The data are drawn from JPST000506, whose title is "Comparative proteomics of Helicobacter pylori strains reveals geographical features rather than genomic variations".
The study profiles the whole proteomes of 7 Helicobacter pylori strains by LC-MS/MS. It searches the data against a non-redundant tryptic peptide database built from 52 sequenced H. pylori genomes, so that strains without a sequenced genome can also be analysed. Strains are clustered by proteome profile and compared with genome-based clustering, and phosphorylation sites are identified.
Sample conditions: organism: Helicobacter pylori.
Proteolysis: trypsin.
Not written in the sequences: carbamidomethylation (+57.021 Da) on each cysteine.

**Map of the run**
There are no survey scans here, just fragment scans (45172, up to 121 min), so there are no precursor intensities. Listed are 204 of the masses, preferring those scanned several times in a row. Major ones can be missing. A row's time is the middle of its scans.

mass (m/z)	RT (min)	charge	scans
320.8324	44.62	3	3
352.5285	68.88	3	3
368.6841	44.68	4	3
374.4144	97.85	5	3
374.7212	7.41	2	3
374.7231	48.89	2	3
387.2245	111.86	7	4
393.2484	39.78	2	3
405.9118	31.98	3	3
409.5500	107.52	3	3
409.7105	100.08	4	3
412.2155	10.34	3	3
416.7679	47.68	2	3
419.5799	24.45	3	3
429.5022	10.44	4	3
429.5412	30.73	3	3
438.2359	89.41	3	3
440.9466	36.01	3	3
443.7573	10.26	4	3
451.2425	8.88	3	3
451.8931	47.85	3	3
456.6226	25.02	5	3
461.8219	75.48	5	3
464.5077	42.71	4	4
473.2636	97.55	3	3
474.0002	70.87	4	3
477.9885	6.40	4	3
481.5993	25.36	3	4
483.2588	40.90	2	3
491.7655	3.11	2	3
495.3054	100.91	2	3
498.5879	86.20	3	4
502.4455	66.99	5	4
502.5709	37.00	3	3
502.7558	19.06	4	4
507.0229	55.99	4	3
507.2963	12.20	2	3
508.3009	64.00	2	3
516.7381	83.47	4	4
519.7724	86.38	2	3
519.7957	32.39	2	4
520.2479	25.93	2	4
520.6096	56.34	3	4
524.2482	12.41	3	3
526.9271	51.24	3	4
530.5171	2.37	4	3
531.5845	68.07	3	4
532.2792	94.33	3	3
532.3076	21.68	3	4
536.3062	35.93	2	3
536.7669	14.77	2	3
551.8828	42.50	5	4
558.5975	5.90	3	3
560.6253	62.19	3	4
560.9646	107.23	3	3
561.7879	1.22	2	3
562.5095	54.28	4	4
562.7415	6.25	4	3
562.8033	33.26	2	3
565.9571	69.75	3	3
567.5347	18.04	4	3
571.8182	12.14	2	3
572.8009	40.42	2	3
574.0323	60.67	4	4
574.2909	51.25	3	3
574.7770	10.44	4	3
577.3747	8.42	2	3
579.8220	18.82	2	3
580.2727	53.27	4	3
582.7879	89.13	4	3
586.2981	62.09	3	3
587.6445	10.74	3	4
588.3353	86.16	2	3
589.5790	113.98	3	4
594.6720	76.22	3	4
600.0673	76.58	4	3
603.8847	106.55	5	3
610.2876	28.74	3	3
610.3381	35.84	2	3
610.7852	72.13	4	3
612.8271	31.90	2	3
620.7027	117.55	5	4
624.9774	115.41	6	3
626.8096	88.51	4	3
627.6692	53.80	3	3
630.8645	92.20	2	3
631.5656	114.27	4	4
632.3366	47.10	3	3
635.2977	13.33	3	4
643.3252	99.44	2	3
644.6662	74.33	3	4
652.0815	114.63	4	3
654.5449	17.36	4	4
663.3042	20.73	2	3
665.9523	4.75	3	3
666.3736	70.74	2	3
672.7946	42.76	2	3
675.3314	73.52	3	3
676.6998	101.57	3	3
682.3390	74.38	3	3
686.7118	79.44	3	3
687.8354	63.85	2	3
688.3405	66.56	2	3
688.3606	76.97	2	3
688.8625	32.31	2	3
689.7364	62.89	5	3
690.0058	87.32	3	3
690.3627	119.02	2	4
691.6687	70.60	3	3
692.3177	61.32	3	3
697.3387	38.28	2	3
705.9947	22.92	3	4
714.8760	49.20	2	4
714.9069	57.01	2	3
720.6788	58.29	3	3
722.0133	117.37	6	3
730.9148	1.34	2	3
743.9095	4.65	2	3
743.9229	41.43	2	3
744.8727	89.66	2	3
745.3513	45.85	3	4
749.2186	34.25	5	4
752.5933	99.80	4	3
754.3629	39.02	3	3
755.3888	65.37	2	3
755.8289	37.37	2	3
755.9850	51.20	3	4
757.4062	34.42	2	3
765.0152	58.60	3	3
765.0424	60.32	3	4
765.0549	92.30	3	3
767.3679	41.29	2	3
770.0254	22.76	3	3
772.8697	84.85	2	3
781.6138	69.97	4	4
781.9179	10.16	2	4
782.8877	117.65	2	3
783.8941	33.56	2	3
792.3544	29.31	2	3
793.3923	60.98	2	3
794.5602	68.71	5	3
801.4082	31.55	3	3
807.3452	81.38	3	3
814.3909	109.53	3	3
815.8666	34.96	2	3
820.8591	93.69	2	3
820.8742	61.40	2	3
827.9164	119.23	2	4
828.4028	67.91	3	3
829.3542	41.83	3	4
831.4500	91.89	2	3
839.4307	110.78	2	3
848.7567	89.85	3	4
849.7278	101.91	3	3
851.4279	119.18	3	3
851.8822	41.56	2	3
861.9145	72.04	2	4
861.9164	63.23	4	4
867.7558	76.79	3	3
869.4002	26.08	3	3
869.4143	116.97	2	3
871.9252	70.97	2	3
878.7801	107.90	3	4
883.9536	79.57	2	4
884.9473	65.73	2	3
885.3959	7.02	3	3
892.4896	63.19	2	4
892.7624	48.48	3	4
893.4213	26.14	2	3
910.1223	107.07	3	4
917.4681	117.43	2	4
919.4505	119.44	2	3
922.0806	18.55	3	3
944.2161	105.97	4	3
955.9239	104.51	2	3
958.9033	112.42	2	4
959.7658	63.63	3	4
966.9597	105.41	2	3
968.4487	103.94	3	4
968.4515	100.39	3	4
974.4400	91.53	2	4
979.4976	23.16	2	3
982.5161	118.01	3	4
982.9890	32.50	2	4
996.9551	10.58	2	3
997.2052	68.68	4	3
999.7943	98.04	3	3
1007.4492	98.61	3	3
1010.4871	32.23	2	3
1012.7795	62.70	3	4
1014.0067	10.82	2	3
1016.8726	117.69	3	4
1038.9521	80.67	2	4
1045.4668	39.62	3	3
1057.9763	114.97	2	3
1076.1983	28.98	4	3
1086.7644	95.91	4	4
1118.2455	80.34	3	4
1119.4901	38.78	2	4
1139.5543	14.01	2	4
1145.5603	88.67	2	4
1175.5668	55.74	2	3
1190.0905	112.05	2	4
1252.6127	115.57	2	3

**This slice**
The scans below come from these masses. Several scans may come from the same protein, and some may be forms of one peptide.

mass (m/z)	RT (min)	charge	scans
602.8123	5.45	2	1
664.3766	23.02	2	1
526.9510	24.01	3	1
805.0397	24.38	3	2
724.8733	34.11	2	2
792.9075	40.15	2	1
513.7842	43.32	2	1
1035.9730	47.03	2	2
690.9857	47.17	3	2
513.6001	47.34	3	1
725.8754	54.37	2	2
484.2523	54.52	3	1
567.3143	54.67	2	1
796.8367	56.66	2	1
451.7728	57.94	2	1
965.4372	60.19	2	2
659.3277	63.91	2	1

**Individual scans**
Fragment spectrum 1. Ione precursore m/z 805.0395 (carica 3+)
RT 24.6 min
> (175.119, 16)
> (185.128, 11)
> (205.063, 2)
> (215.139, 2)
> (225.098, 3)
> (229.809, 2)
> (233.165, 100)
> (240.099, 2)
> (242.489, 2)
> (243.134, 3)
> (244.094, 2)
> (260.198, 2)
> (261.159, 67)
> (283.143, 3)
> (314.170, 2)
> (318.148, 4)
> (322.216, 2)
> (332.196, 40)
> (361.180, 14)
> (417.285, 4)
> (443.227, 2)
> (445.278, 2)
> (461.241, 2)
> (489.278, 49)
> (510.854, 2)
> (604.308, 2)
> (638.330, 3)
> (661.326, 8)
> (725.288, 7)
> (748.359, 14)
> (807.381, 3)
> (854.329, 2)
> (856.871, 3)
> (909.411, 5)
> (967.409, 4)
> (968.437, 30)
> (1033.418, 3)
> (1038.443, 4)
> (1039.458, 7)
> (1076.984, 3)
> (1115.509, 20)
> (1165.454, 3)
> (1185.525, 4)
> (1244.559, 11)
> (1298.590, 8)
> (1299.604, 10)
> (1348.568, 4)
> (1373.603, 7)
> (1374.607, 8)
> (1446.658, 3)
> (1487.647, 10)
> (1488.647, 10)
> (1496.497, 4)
Sequences that fit: {"FLALEQSHNEEFYGSGDKGER": "99%"}
Protein: Mce related protein (HPATCC43504_00067, A0AAD1D9J1)
Ion assignments: 175.119 is y1 | 361.180 is y3 | 489.278 is y4 | 604.308 is y5 | 661.326 is y6 | 748.359 is y7 | 968.437 is y9 | 1115.509 is y10 | 1244.559 is y11 | 1373.603 is y12 | 1487.647 is y13 | 1076.984 is y19++ | 261.159 is b2 | 332.196 is b3 | 445.278 is b4 | 1298.590 is b11 | 233.165 is a2 | 417.285 is a4 | 185.128 is int(LA) | 215.139 is int(LE-CO) | 225.098 is int(SH) | 243.134 is int(LE) | 244.094 is int(NE) | 314.170 is int(ALE) | 1299.604 is b11 iso1 | 1374.607 is y12 iso1 | 1488.647 is y13 iso1

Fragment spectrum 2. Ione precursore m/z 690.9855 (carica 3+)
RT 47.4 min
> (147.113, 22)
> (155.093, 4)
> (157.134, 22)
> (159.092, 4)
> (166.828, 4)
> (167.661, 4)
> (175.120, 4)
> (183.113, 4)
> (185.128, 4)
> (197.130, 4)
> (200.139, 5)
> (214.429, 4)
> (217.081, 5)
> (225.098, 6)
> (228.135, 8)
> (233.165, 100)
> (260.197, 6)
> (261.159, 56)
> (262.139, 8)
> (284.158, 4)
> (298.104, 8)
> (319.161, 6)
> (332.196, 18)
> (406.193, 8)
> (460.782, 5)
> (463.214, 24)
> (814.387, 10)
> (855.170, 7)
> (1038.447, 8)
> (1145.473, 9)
Compared with scan 1, this peptide measures about 342.16 Da lighter. Shared peaks include that scan's b2 and b3. Moved by the same mass: scan 1's y4 to 147.113 (y1 here), y5 to 262.139 (y2 here), y6 to 319.161 (y3 here), y7 to 406.193 (y4 here), y13 to 1145.473 (y10 here).
Sequences that fit: {"FLALEQSHNEEFYGSGDK": "90%"}
Protein: Mce related protein (HPATCC43504_00067, A0AAD1D9J1)
Ion assignments: 147.113 is y1 | 262.139 is y2 | 319.161 is y3 | 406.193 is y4 | 463.214 is y5 | 1145.473 is y10 | 261.159 is b2 | 332.196 is b3 | 233.165 is a2 | 157.134 is int(LA-CO) | 185.128 is int(LA) | 225.098 is int(SH)

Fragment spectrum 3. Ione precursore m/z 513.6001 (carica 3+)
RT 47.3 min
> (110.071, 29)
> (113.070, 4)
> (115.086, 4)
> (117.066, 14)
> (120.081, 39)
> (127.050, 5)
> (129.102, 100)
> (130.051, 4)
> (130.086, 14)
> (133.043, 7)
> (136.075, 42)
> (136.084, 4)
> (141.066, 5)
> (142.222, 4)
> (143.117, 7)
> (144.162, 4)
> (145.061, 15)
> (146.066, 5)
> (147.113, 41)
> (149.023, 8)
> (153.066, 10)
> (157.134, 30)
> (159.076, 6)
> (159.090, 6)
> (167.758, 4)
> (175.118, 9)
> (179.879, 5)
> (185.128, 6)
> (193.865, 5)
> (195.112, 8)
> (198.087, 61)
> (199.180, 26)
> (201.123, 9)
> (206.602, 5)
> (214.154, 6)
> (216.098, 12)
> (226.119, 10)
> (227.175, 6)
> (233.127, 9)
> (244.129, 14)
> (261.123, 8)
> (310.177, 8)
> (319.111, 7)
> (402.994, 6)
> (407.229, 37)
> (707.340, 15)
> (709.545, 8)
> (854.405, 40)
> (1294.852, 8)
Sequences that fit: {"GSALIDKFDANPYK": "99%"}
Protein: Mce related protein (HPATCC43504_00067, A0AAD1D9J1)
Ion assignments: 147.113 is y1 | 310.177 is y2 | 407.229 is y3 | 707.340 is y6 | 854.405 is y7 | 145.061 is b2 | 216.098 is b3 | 129.102 is y1-H2O | 130.086 is y1-NH3 | 127.050 is b2-H2O | 198.087 is b3-H2O | 117.066 is a2 | 141.066 is int(SA-H2O) | 157.134 is int(AL-CO) | 159.076 is int(SA) | 185.128 is int(AL) | 199.180 is int(LI-CO) | 227.175 is int(LI) | 233.127 is int(PY-CO) | 244.129 is int(DK) | 261.123 is int(PY) | 120.081 is Imm-F | 136.075 is Imm-Y

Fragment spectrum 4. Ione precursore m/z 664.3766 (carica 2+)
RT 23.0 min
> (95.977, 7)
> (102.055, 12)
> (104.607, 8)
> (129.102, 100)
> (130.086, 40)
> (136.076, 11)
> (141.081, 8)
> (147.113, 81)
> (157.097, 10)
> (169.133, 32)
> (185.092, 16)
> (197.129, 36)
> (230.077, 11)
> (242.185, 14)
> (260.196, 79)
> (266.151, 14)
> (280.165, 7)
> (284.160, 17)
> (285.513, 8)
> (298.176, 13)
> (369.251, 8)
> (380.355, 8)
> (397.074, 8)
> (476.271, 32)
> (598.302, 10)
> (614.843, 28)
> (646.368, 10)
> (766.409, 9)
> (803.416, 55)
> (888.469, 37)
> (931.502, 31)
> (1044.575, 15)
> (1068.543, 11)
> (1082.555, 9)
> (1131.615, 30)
Sequences that fit: {"VPSLKGDELELK": "99%"}
Protein: Chaperone protein DnaJ (dnaJ, A0AAE7PJU8)
Ion assignments: 147.113 is y1 | 260.196 is y2 | 803.416 is y7 | 931.502 is y8 | 1044.575 is y9 | 1131.615 is y10 | 614.843 is y11++ | 197.129 is b2 | 284.160 is b3 | 1068.543 is b10 | 129.102 is y1-H2O | 130.086 is y1-NH3 | 242.185 is y2-H2O | 266.151 is b3-H2O | 169.133 is a2 | 157.097 is int(PS-CO) | 185.092 is int(PS) | 280.165 is int(PSL-H2O) | 298.176 is int(PSL) | 102.055 is Imm-E

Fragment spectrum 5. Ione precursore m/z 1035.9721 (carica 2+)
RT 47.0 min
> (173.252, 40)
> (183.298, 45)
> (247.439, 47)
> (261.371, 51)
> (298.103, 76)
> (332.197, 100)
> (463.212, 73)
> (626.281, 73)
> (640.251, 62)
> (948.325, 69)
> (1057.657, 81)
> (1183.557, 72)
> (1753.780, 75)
Sequences that fit: {"FLALEQSHNEEFYGSGDK": "60%"}
Protein: Mce related protein (HPATCC43504_00067, A0AAD1D9J1), if the peptide is right
Ion assignments: 463.212 is y5 | 626.281 is y6 | 332.197 is b3

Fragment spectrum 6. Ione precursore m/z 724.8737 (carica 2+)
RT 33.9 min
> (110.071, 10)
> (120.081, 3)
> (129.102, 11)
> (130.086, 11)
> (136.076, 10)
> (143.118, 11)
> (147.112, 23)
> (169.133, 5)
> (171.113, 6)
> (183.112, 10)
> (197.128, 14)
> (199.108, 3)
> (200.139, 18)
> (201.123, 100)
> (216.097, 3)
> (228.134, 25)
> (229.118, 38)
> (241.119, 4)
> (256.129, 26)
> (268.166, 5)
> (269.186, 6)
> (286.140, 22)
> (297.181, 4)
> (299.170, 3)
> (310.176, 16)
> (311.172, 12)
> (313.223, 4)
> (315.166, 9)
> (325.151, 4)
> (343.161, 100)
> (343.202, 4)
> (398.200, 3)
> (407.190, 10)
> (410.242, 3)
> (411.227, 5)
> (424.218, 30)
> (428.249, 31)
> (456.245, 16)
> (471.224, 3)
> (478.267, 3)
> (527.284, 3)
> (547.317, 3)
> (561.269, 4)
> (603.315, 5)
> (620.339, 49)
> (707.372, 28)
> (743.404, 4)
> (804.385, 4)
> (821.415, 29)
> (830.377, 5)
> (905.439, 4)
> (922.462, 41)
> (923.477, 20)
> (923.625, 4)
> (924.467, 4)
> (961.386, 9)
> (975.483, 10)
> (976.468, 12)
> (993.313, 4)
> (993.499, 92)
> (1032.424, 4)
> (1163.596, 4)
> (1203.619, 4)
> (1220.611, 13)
Sequences that fit: {"DLGGIATNSPVNYK": "99%"}
Protein: Mce related protein (HPATCC43504_00067, A0AAD1D9J1)
Ion assignments: 147.112 is y1 | 310.176 is y2 | 424.218 is y3 | 620.339 is y5 | 707.372 is y6 | 821.415 is y7 | 922.462 is y8 | 993.499 is y9 | 1163.596 is y11 | 229.118 is b2 | 286.140 is b3 | 343.161 is b4 | 456.245 is b5 | 527.284 is b6 | 129.102 is y1-H2O | 130.086 is y1-NH3 | 407.190 is y3-NH3 | 603.315 is y5-NH3 | 804.385 is y7-NH3 | 905.439 is y8-NH3 | 975.483 is y9-H2O | 976.468 is y9-NH3 | 325.151 is b4-H2O | 201.123 is a2 | 315.166 is a4 | 428.249 is a5 | 143.118 is int(LG-CO) | 169.133 is int(PV-CO) | 171.113 is int(LG) | 197.128 is int(PV) | 216.097 is int(TN) | 228.134 is int(LGG) | 299.170 is int(GGIA) | 311.172 is int(PVN) | 398.200 is int(NSPV) | 136.076 is Imm-Y

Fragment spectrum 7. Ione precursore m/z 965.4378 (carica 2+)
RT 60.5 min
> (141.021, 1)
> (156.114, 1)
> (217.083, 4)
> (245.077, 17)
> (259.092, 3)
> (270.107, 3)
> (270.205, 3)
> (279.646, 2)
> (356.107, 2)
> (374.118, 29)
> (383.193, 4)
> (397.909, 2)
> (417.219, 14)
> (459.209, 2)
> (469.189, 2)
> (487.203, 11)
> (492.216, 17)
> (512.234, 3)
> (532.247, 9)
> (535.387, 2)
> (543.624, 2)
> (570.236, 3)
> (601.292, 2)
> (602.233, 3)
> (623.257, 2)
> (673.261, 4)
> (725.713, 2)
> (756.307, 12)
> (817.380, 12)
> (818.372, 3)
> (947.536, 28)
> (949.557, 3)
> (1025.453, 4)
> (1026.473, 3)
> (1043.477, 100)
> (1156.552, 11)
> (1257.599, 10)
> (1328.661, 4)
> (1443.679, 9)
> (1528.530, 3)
Sequences that fit: {"DEEIDATIPEGIDDQNR": "99%"}
Protein: a variant or close relative of Chaperone protein DnaJ (dnaJ, A0AAE7PJU8)
Ion assignments: 417.219 is y3 | 532.247 is y4 | 817.380 is y7 | 1043.477 is y9 | 1156.552 is y10 | 1257.599 is y11 | 1328.661 is y12 | 1443.679 is y13 | 245.077 is b2 | 374.118 is b3 | 487.203 is b4 | 602.233 is b5 | 673.261 is b6 | 1025.453 is y9-H2O | 356.107 is b3-H2O | 469.189 is b4-H2O | 756.307 is b7-H2O | 217.083 is a2 | 459.209 is a4 | 259.092 is int(EE) | 512.234 is int(PEGID)

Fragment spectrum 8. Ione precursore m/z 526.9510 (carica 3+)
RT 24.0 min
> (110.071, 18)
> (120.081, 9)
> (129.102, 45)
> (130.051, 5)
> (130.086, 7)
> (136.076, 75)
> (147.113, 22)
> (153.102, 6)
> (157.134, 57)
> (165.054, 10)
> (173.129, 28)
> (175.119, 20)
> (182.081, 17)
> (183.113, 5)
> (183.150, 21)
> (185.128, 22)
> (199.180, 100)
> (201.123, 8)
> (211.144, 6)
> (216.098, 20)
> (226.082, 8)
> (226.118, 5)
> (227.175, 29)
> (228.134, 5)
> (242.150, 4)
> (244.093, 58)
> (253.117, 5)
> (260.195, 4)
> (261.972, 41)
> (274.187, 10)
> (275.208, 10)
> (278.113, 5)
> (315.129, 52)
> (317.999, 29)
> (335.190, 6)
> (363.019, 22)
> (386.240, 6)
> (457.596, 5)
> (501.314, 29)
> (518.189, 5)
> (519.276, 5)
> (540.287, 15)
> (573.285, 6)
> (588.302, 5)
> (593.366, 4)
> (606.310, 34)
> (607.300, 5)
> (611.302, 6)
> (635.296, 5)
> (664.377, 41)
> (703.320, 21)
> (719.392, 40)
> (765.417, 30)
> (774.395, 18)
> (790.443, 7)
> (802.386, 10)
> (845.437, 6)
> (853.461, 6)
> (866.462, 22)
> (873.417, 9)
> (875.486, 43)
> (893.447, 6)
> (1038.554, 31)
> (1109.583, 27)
Sequences that fit: {"LINEAYGVLSDEKK": "99%"}
Protein: Chaperone protein DnaJ (dnaJ, A0AAE7PJU8)
Ion assignments: 147.113 is y1 | 275.208 is y2 | 519.276 is y4 | 606.310 is y5 | 719.392 is y6 | 875.486 is y8 | 1038.554 is y9 | 1109.583 is y10 | 227.175 is b2 | 129.102 is y1-H2O | 130.086 is y1-NH3 | 386.240 is y3-H2O | 588.302 is y5-H2O | 611.302 is y11-NH3++ | 199.180 is a2 | 315.129 is int(NEA) | 136.076 is Imm-Y

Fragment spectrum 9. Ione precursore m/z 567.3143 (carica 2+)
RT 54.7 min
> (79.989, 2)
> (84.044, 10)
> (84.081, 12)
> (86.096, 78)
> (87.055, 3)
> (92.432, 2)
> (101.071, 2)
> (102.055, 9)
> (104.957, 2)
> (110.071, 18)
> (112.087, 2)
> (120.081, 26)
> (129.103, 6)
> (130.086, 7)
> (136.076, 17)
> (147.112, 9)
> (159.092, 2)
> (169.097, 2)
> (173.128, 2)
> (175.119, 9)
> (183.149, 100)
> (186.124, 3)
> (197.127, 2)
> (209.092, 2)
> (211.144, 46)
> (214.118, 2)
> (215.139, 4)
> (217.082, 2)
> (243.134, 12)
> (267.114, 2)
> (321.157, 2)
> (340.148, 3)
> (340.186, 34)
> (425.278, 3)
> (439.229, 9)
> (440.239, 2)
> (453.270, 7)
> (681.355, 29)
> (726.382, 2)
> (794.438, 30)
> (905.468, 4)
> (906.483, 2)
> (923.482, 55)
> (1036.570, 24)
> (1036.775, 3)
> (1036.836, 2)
Sequences that fit: {"PLEIIETYR": "99%"}
Protein: Succinyldiaminopimelate transaminase (F7218_07455, A0A7K1P1V2)
Ion assignments: 175.119 is y1 | 439.229 is y3 | 681.355 is y5 | 794.438 is y6 | 923.482 is y7 | 1036.570 is y8 | 211.144 is b2 | 340.186 is b3 | 453.270 is b4 | 321.157 is y2-NH3 | 905.468 is y7-H2O | 183.149 is a2 | 425.278 is a4 | 215.139 is int(LE-CO) | 243.134 is int(LE) | 84.044 is Imm-E-H2O | 86.096 is Imm-L/I | 102.055 is Imm-E | 112.087 is Imm-R-NH3 | 136.076 is Imm-Y

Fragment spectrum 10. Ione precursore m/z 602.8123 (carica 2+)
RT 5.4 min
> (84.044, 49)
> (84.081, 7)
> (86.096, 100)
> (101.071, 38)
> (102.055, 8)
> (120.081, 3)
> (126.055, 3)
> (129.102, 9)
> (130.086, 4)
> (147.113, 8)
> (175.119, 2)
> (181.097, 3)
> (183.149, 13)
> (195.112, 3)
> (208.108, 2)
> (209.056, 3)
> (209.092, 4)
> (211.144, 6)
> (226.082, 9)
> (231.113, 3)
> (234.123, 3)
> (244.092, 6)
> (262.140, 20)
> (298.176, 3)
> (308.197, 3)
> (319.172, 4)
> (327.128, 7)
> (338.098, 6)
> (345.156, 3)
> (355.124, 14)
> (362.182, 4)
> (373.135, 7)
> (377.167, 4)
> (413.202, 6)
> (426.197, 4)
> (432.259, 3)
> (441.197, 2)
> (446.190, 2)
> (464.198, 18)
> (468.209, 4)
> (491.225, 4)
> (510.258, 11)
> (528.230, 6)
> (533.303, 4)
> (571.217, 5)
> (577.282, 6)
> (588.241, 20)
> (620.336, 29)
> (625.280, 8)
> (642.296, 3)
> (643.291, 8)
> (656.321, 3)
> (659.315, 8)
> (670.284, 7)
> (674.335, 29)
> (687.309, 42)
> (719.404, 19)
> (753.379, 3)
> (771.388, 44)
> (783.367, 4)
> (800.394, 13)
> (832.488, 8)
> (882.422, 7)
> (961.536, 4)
Sequences that fit: {"ENELVSTLGSR": "99%"}
Protein: Succinyldiaminopimelate transaminase (F7218_07455, A0A7K1P1V2)
Ion assignments: 175.119 is y1 | 319.172 is y3 | 432.259 is y4 | 533.303 is y5 | 620.336 is y6 | 719.404 is y7 | 832.488 is y8 | 961.536 is y9 | 244.092 is b2 | 373.135 is b3 | 226.082 is b2-H2O | 355.124 is b3-H2O | 468.209 is b4-H2O | 102.055 is a1 | 84.044 is Imm-E-H2O | 86.096 is Imm-L/I

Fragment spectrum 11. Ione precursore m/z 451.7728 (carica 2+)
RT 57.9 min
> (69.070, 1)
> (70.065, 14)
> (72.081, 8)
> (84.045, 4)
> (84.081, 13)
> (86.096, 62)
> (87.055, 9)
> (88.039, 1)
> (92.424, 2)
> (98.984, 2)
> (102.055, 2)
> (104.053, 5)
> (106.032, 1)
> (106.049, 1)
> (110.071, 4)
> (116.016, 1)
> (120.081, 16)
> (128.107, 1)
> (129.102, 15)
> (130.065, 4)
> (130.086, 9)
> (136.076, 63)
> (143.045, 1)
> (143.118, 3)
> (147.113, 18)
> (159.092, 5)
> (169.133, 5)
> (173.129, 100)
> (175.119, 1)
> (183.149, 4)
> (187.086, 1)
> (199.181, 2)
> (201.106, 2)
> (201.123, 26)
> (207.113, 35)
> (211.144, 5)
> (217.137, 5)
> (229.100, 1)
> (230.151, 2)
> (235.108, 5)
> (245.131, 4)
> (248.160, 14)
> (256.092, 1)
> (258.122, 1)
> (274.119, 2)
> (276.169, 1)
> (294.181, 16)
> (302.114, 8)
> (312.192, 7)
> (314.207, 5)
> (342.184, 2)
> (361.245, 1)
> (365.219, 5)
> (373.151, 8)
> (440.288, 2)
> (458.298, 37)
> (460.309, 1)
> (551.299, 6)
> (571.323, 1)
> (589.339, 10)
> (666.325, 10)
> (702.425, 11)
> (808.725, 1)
Sequences that fit: {"SLLMPLTK": "99%"}
Protein: Succinyldiaminopimelate transaminase (F7218_07455, A0A7K1P1V2)
Ion assignments: 147.113 is y1 | 248.160 is y2 | 361.245 is y3 | 458.298 is y4 | 589.339 is y5 | 702.425 is y6 | 201.123 is b2 | 314.207 is b3 | 129.102 is y1-H2O | 130.086 is y1-NH3 | 230.151 is y2-H2O | 440.288 is y4-H2O | 571.323 is y5-H2O | 173.129 is a2 | 183.149 is int(PL-CO) | 201.106 is int(MP-CO) | 211.144 is int(PL) | 217.137 is int(LM-CO) | 229.100 is int(MP) | 245.131 is int(LM) | 294.181 is int(PLT-H2O) | 312.192 is int(PLT) | 342.184 is int(LMP) | 70.065 is Imm-P | 84.081 is Imm-K-NH3 | 86.096 is Imm-L/I | 104.053 is Imm-M

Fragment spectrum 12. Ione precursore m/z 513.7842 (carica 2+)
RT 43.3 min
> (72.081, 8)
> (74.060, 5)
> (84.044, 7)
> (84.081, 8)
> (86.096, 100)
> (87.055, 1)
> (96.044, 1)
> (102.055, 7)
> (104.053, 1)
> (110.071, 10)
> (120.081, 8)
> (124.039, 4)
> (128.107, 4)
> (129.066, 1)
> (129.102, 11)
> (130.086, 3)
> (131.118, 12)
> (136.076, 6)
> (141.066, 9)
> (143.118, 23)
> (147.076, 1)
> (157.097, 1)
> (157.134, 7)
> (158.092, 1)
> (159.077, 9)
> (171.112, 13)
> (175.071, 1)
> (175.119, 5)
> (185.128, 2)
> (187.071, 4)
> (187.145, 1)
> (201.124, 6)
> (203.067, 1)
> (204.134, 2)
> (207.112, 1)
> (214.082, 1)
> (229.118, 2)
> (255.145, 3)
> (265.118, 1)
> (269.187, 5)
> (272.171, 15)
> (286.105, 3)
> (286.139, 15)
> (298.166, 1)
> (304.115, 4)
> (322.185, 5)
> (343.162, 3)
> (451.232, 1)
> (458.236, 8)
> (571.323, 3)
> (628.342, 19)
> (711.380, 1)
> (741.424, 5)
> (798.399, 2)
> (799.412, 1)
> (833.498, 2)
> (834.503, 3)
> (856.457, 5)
Sequences that fit: {"GLDLGIGEPR": "99%"}
Protein: Succinyldiaminopimelate transaminase (F7218_07455, A0A7K1P1V2)
Ion assignments: 175.119 is y1 | 272.171 is y2 | 458.236 is y4 | 571.323 is y5 | 628.342 is y6 | 741.424 is y7 | 856.457 is y8 | 171.112 is b2 | 286.139 is b3 | 158.092 is y1-NH3 | 255.145 is y2-NH3 | 143.118 is a2 | 159.077 is int(GE-CO) | 187.071 is int(GE) | 201.124 is int(LD-CO) | 229.118 is int(LD) | 84.044 is Imm-E-H2O | 86.096 is Imm-L/I | 102.055 is Imm-E

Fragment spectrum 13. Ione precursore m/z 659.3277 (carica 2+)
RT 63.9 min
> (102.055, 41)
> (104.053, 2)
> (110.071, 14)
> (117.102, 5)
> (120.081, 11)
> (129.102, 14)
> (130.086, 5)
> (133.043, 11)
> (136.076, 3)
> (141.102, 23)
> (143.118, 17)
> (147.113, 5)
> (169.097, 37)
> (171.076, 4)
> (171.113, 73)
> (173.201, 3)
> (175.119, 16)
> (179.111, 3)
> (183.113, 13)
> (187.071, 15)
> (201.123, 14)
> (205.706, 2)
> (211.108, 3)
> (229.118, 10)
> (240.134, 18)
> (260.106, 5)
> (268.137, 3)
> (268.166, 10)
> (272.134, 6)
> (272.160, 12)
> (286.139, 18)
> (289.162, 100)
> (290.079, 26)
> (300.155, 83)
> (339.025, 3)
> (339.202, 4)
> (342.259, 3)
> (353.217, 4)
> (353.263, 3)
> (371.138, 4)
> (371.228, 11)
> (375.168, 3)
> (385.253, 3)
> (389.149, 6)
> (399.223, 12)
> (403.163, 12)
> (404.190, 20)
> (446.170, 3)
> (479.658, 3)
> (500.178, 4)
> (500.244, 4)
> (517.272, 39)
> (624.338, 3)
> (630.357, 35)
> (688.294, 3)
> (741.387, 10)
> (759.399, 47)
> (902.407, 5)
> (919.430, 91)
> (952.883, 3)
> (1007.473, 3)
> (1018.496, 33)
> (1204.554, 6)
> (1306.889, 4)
Sequences that fit: {"LGEVCEILDNR": "99%"}
Protein: Restriction endonuclease subunit S (C2842_04035, A0AAC8SB14)
Ion assignments: 175.119 is y1 | 289.162 is y2 | 404.190 is y3 | 517.272 is y4 | 630.357 is y5 | 759.399 is y6 | 919.430 is y7 | 1018.496 is y8 | 1204.554 is y10 | 171.113 is b2 | 300.155 is b3 | 399.223 is b4 | 688.294 is b6 | 272.134 is y2-NH3 | 500.244 is y4-NH3 | 741.387 is y6-H2O | 902.407 is y7-NH3 | 143.118 is a2 | 272.160 is a3 | 371.228 is a4 | 187.071 is int(GE) | 201.123 is int(EV-CO) | 211.108 is int(EV-H2O) | 229.118 is int(EV) | 260.106 is int(VC) | 286.139 is int(GEV) | 290.079 is int(CE) | 371.138 is int(EVC-H2O) | 389.149 is int(EVC) | 403.163 is int(CEI) | 446.170 is int(GEVC) | 102.055 is Imm-E | 133.043 is Imm-C(cam)

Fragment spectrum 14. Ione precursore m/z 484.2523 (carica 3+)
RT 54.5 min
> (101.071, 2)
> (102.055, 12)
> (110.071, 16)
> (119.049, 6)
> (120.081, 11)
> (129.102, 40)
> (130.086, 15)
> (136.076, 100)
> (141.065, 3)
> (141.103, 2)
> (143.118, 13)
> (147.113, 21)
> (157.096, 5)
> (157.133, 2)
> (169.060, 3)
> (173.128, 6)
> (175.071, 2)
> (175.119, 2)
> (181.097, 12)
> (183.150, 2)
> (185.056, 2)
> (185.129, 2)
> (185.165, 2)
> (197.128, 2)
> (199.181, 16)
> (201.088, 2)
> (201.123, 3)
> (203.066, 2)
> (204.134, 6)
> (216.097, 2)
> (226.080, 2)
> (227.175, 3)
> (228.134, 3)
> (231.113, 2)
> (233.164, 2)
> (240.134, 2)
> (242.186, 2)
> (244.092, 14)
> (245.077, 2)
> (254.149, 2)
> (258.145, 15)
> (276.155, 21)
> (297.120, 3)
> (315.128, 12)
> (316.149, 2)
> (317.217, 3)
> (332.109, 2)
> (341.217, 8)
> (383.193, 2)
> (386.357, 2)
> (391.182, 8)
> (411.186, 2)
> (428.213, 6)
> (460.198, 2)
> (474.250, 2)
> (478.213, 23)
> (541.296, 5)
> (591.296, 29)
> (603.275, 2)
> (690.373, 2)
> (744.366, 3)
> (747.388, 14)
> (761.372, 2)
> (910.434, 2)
Compared with scan 8, this peptide measures about 128.10 Da lighter. Recurring here: that scan's b2 and y1. Shifted by that mass: scan 8's y4 to 391.182 (y3 here), y5 to 478.213 (y4 here), y6 to 591.296 (y5 here), y8 to 747.388 (y7 here).
Sequences that fit: {"LINEAYGVLSDEK": "99%"}
Protein: Chaperone protein DnaJ (dnaJ, A0AAE7PJU8)
Ion assignments: 147.113 is y1 | 276.155 is y2 | 391.182 is y3 | 478.213 is y4 | 591.296 is y5 | 747.388 is y7 | 227.175 is b2 | 341.217 is b3 | 541.296 is b5 | 129.102 is y1-H2O | 130.086 is y1-NH3 | 258.145 is y2-H2O | 460.198 is y4-H2O | 199.181 is a2 | 157.096 is int(GV) | 173.128 is int(LS-CO) | 175.071 is int(SD-CO) | 185.056 is int(SD-H2O) | 201.088 is int(EA) | 201.123 is int(LS) | 203.066 is int(SD) | 216.097 is int(NE-CO) | 226.080 is int(NE-H2O) | 228.134 is int(IN) | 244.092 is int(NE) | 245.077 is int(DE) | 297.120 is int(NEA-H2O) | 315.128 is int(NEA) | 316.149 is int(LSD) | 332.109 is int(SDE) | 428.213 is int(INEA) | 102.055 is Imm-E | 136.076 is Imm-Y

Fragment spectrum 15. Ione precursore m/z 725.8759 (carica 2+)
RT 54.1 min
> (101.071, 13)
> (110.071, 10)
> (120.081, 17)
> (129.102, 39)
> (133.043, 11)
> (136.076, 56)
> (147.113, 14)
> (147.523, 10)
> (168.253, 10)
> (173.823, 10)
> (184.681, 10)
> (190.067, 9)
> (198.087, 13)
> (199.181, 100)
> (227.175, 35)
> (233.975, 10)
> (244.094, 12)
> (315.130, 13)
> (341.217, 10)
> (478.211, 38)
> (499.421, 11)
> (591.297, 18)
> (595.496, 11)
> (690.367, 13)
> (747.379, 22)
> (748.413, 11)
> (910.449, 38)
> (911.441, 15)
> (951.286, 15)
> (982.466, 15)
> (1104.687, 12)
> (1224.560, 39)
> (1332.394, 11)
The same neutral mass as scan 14, in a different charge state and at about the same time. Shared peaks include scan 14's b2, b3, y1, y4, y5 and y7.
Sequences that fit: {"LINEAYGVLSDEK": "99%"}
Protein: Chaperone protein DnaJ (dnaJ, A0AAE7PJU8)
Ion assignments: 147.113 is y1 | 478.211 is y4 | 591.297 is y5 | 690.367 is y6 | 747.379 is y7 | 910.449 is y8 | 1224.560 is y11 | 227.175 is b2 | 341.217 is b3 | 129.102 is y1-H2O | 199.181 is a2 | 244.094 is int(NE) | 315.130 is int(NEA) | 136.076 is Imm-Y

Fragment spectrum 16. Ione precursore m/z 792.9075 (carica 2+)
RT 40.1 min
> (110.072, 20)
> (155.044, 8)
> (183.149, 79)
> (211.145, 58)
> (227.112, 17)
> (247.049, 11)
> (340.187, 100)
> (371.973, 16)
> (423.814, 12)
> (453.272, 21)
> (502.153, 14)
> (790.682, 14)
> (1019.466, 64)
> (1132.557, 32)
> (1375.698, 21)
Relative to scan 9, this peptide measures about 451.19 Da heavier. The peaks in common include that scan's b2, b3 and b4. Moved by the same mass: scan 9's y5 to 1132.557 (y9 here).
Sequences that fit: {"PLEIIETYRENHA": "80%"}
Protein: Succinyldiaminopimelate transaminase (F7218_07455, A0A7K1P1V2), if the peptide is right
Ion assignments: 227.112 is y2 | 1019.466 is y8 | 1132.557 is y9 | 211.145 is b2 | 340.187 is b3 | 453.272 is b4 | 183.149 is a2 | 110.072 is Imm-H

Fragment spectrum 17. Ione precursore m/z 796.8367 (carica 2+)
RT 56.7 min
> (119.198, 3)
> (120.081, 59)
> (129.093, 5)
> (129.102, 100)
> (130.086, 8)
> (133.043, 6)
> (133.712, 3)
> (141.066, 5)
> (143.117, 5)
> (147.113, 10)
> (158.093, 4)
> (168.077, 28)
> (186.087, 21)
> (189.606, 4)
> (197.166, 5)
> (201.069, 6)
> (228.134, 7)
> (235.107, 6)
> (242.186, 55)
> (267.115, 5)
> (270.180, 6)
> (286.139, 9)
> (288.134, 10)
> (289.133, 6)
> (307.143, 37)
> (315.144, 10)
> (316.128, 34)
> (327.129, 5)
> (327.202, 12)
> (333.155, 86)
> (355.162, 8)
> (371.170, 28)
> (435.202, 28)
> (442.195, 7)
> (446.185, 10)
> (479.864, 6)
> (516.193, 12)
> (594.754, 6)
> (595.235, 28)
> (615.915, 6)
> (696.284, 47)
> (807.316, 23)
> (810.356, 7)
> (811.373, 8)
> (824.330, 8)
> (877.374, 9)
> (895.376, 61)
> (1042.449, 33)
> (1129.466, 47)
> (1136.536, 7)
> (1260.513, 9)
Sequences that fit: {"QGFMSFAQTCGACK": "99%"}
Protein: Chaperone protein DnaJ (dnaJ, A0AAE7PJU8)
Ion assignments: 147.113 is y1 | 307.143 is y2 | 435.202 is y4 | 595.235 is y5 | 696.284 is y6 | 824.330 is y7 | 895.376 is y8 | 1042.449 is y9 | 1129.466 is y10 | 1260.513 is y11 | 186.087 is b2 | 333.155 is b3 | 129.102 is y1-H2O | 130.086 is y1-NH3 | 289.133 is y2-H2O | 807.316 is y7-NH3 | 877.374 is y8-H2O | 168.077 is b2-H2O | 315.144 is b3-H2O | 316.128 is b3-NH3 | 446.185 is b4-H2O | 158.093 is a2 | 235.107 is int(SF) | 120.081 is Imm-F | 133.043 is Imm-C(cam)

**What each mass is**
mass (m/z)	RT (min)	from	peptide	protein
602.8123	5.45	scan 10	ENELVSTLGSR	Succinyldiaminopimelate transaminase (A0A7K1P1V2)
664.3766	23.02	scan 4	VPSLKGDELELK	dnaJ
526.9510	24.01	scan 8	LINEAYGVLSDEKK	dnaJ
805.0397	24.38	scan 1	FLALEQSHNEEFYGSGDKGER	Mce related protein (A0AAD1D9J1)
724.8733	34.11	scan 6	DLGGIATNSPVNYK	Mce related protein (A0AAD1D9J1)
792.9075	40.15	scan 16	PLEIIETYRENHA (uncertain)	Succinyldiaminopimelate transaminase (A0A7K1P1V2), if the peptide is right
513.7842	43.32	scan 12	GLDLGIGEPR	Succinyldiaminopimelate transaminase (A0A7K1P1V2)
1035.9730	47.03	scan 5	FLALEQSHNEEFYGSGDK (uncertain)	Mce related protein (A0AAD1D9J1), if the peptide is right
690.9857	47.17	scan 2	FLALEQSHNEEFYGSGDK	Mce related protein (A0AAD1D9J1)
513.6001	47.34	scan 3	GSALIDKFDANPYK	Mce related protein (A0AAD1D9J1)
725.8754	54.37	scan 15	LINEAYGVLSDEK	dnaJ
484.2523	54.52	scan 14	LINEAYGVLSDEK	dnaJ
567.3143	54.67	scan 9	PLEIIETYR	Succinyldiaminopimelate transaminase (A0A7K1P1V2)
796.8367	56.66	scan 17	QGFMSFAQTCGACK	dnaJ
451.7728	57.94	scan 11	SLLMPLTK	Succinyldiaminopimelate transaminase (A0A7K1P1V2)
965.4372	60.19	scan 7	DEEIDATIPEGIDDQNR	a variant or close relative of dnaJ
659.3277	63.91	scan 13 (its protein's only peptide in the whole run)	LGEVCEILDNR	Restriction endonuclease subunit S (A0AAC8SB14) (rests on one peptide)

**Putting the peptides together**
- Scans 1, 2, 3 and 6: 4 peptides of Mce related protein (HPATCC43504_00067, A0AAD1D9J1). These scans cover residues 48-61, 111-131 and 251-264 of its 271 residues. Scan 5 may belong here too.
- Scans 4, 7, 8, 14, 15 and 17: 5 peptides of Chaperone protein DnaJ (dnaJ, A0AAE7PJU8) or of its close relatives.
- Scans 9, 10, 11 and 12: 4 peptides of Succinyldiaminopimelate transaminase (F7218_07455, A0A7K1P1V2). These scans cover residues 24-33, 81-91, 131-138 and 363-371 of its 375 residues. Scan 16 may belong here too.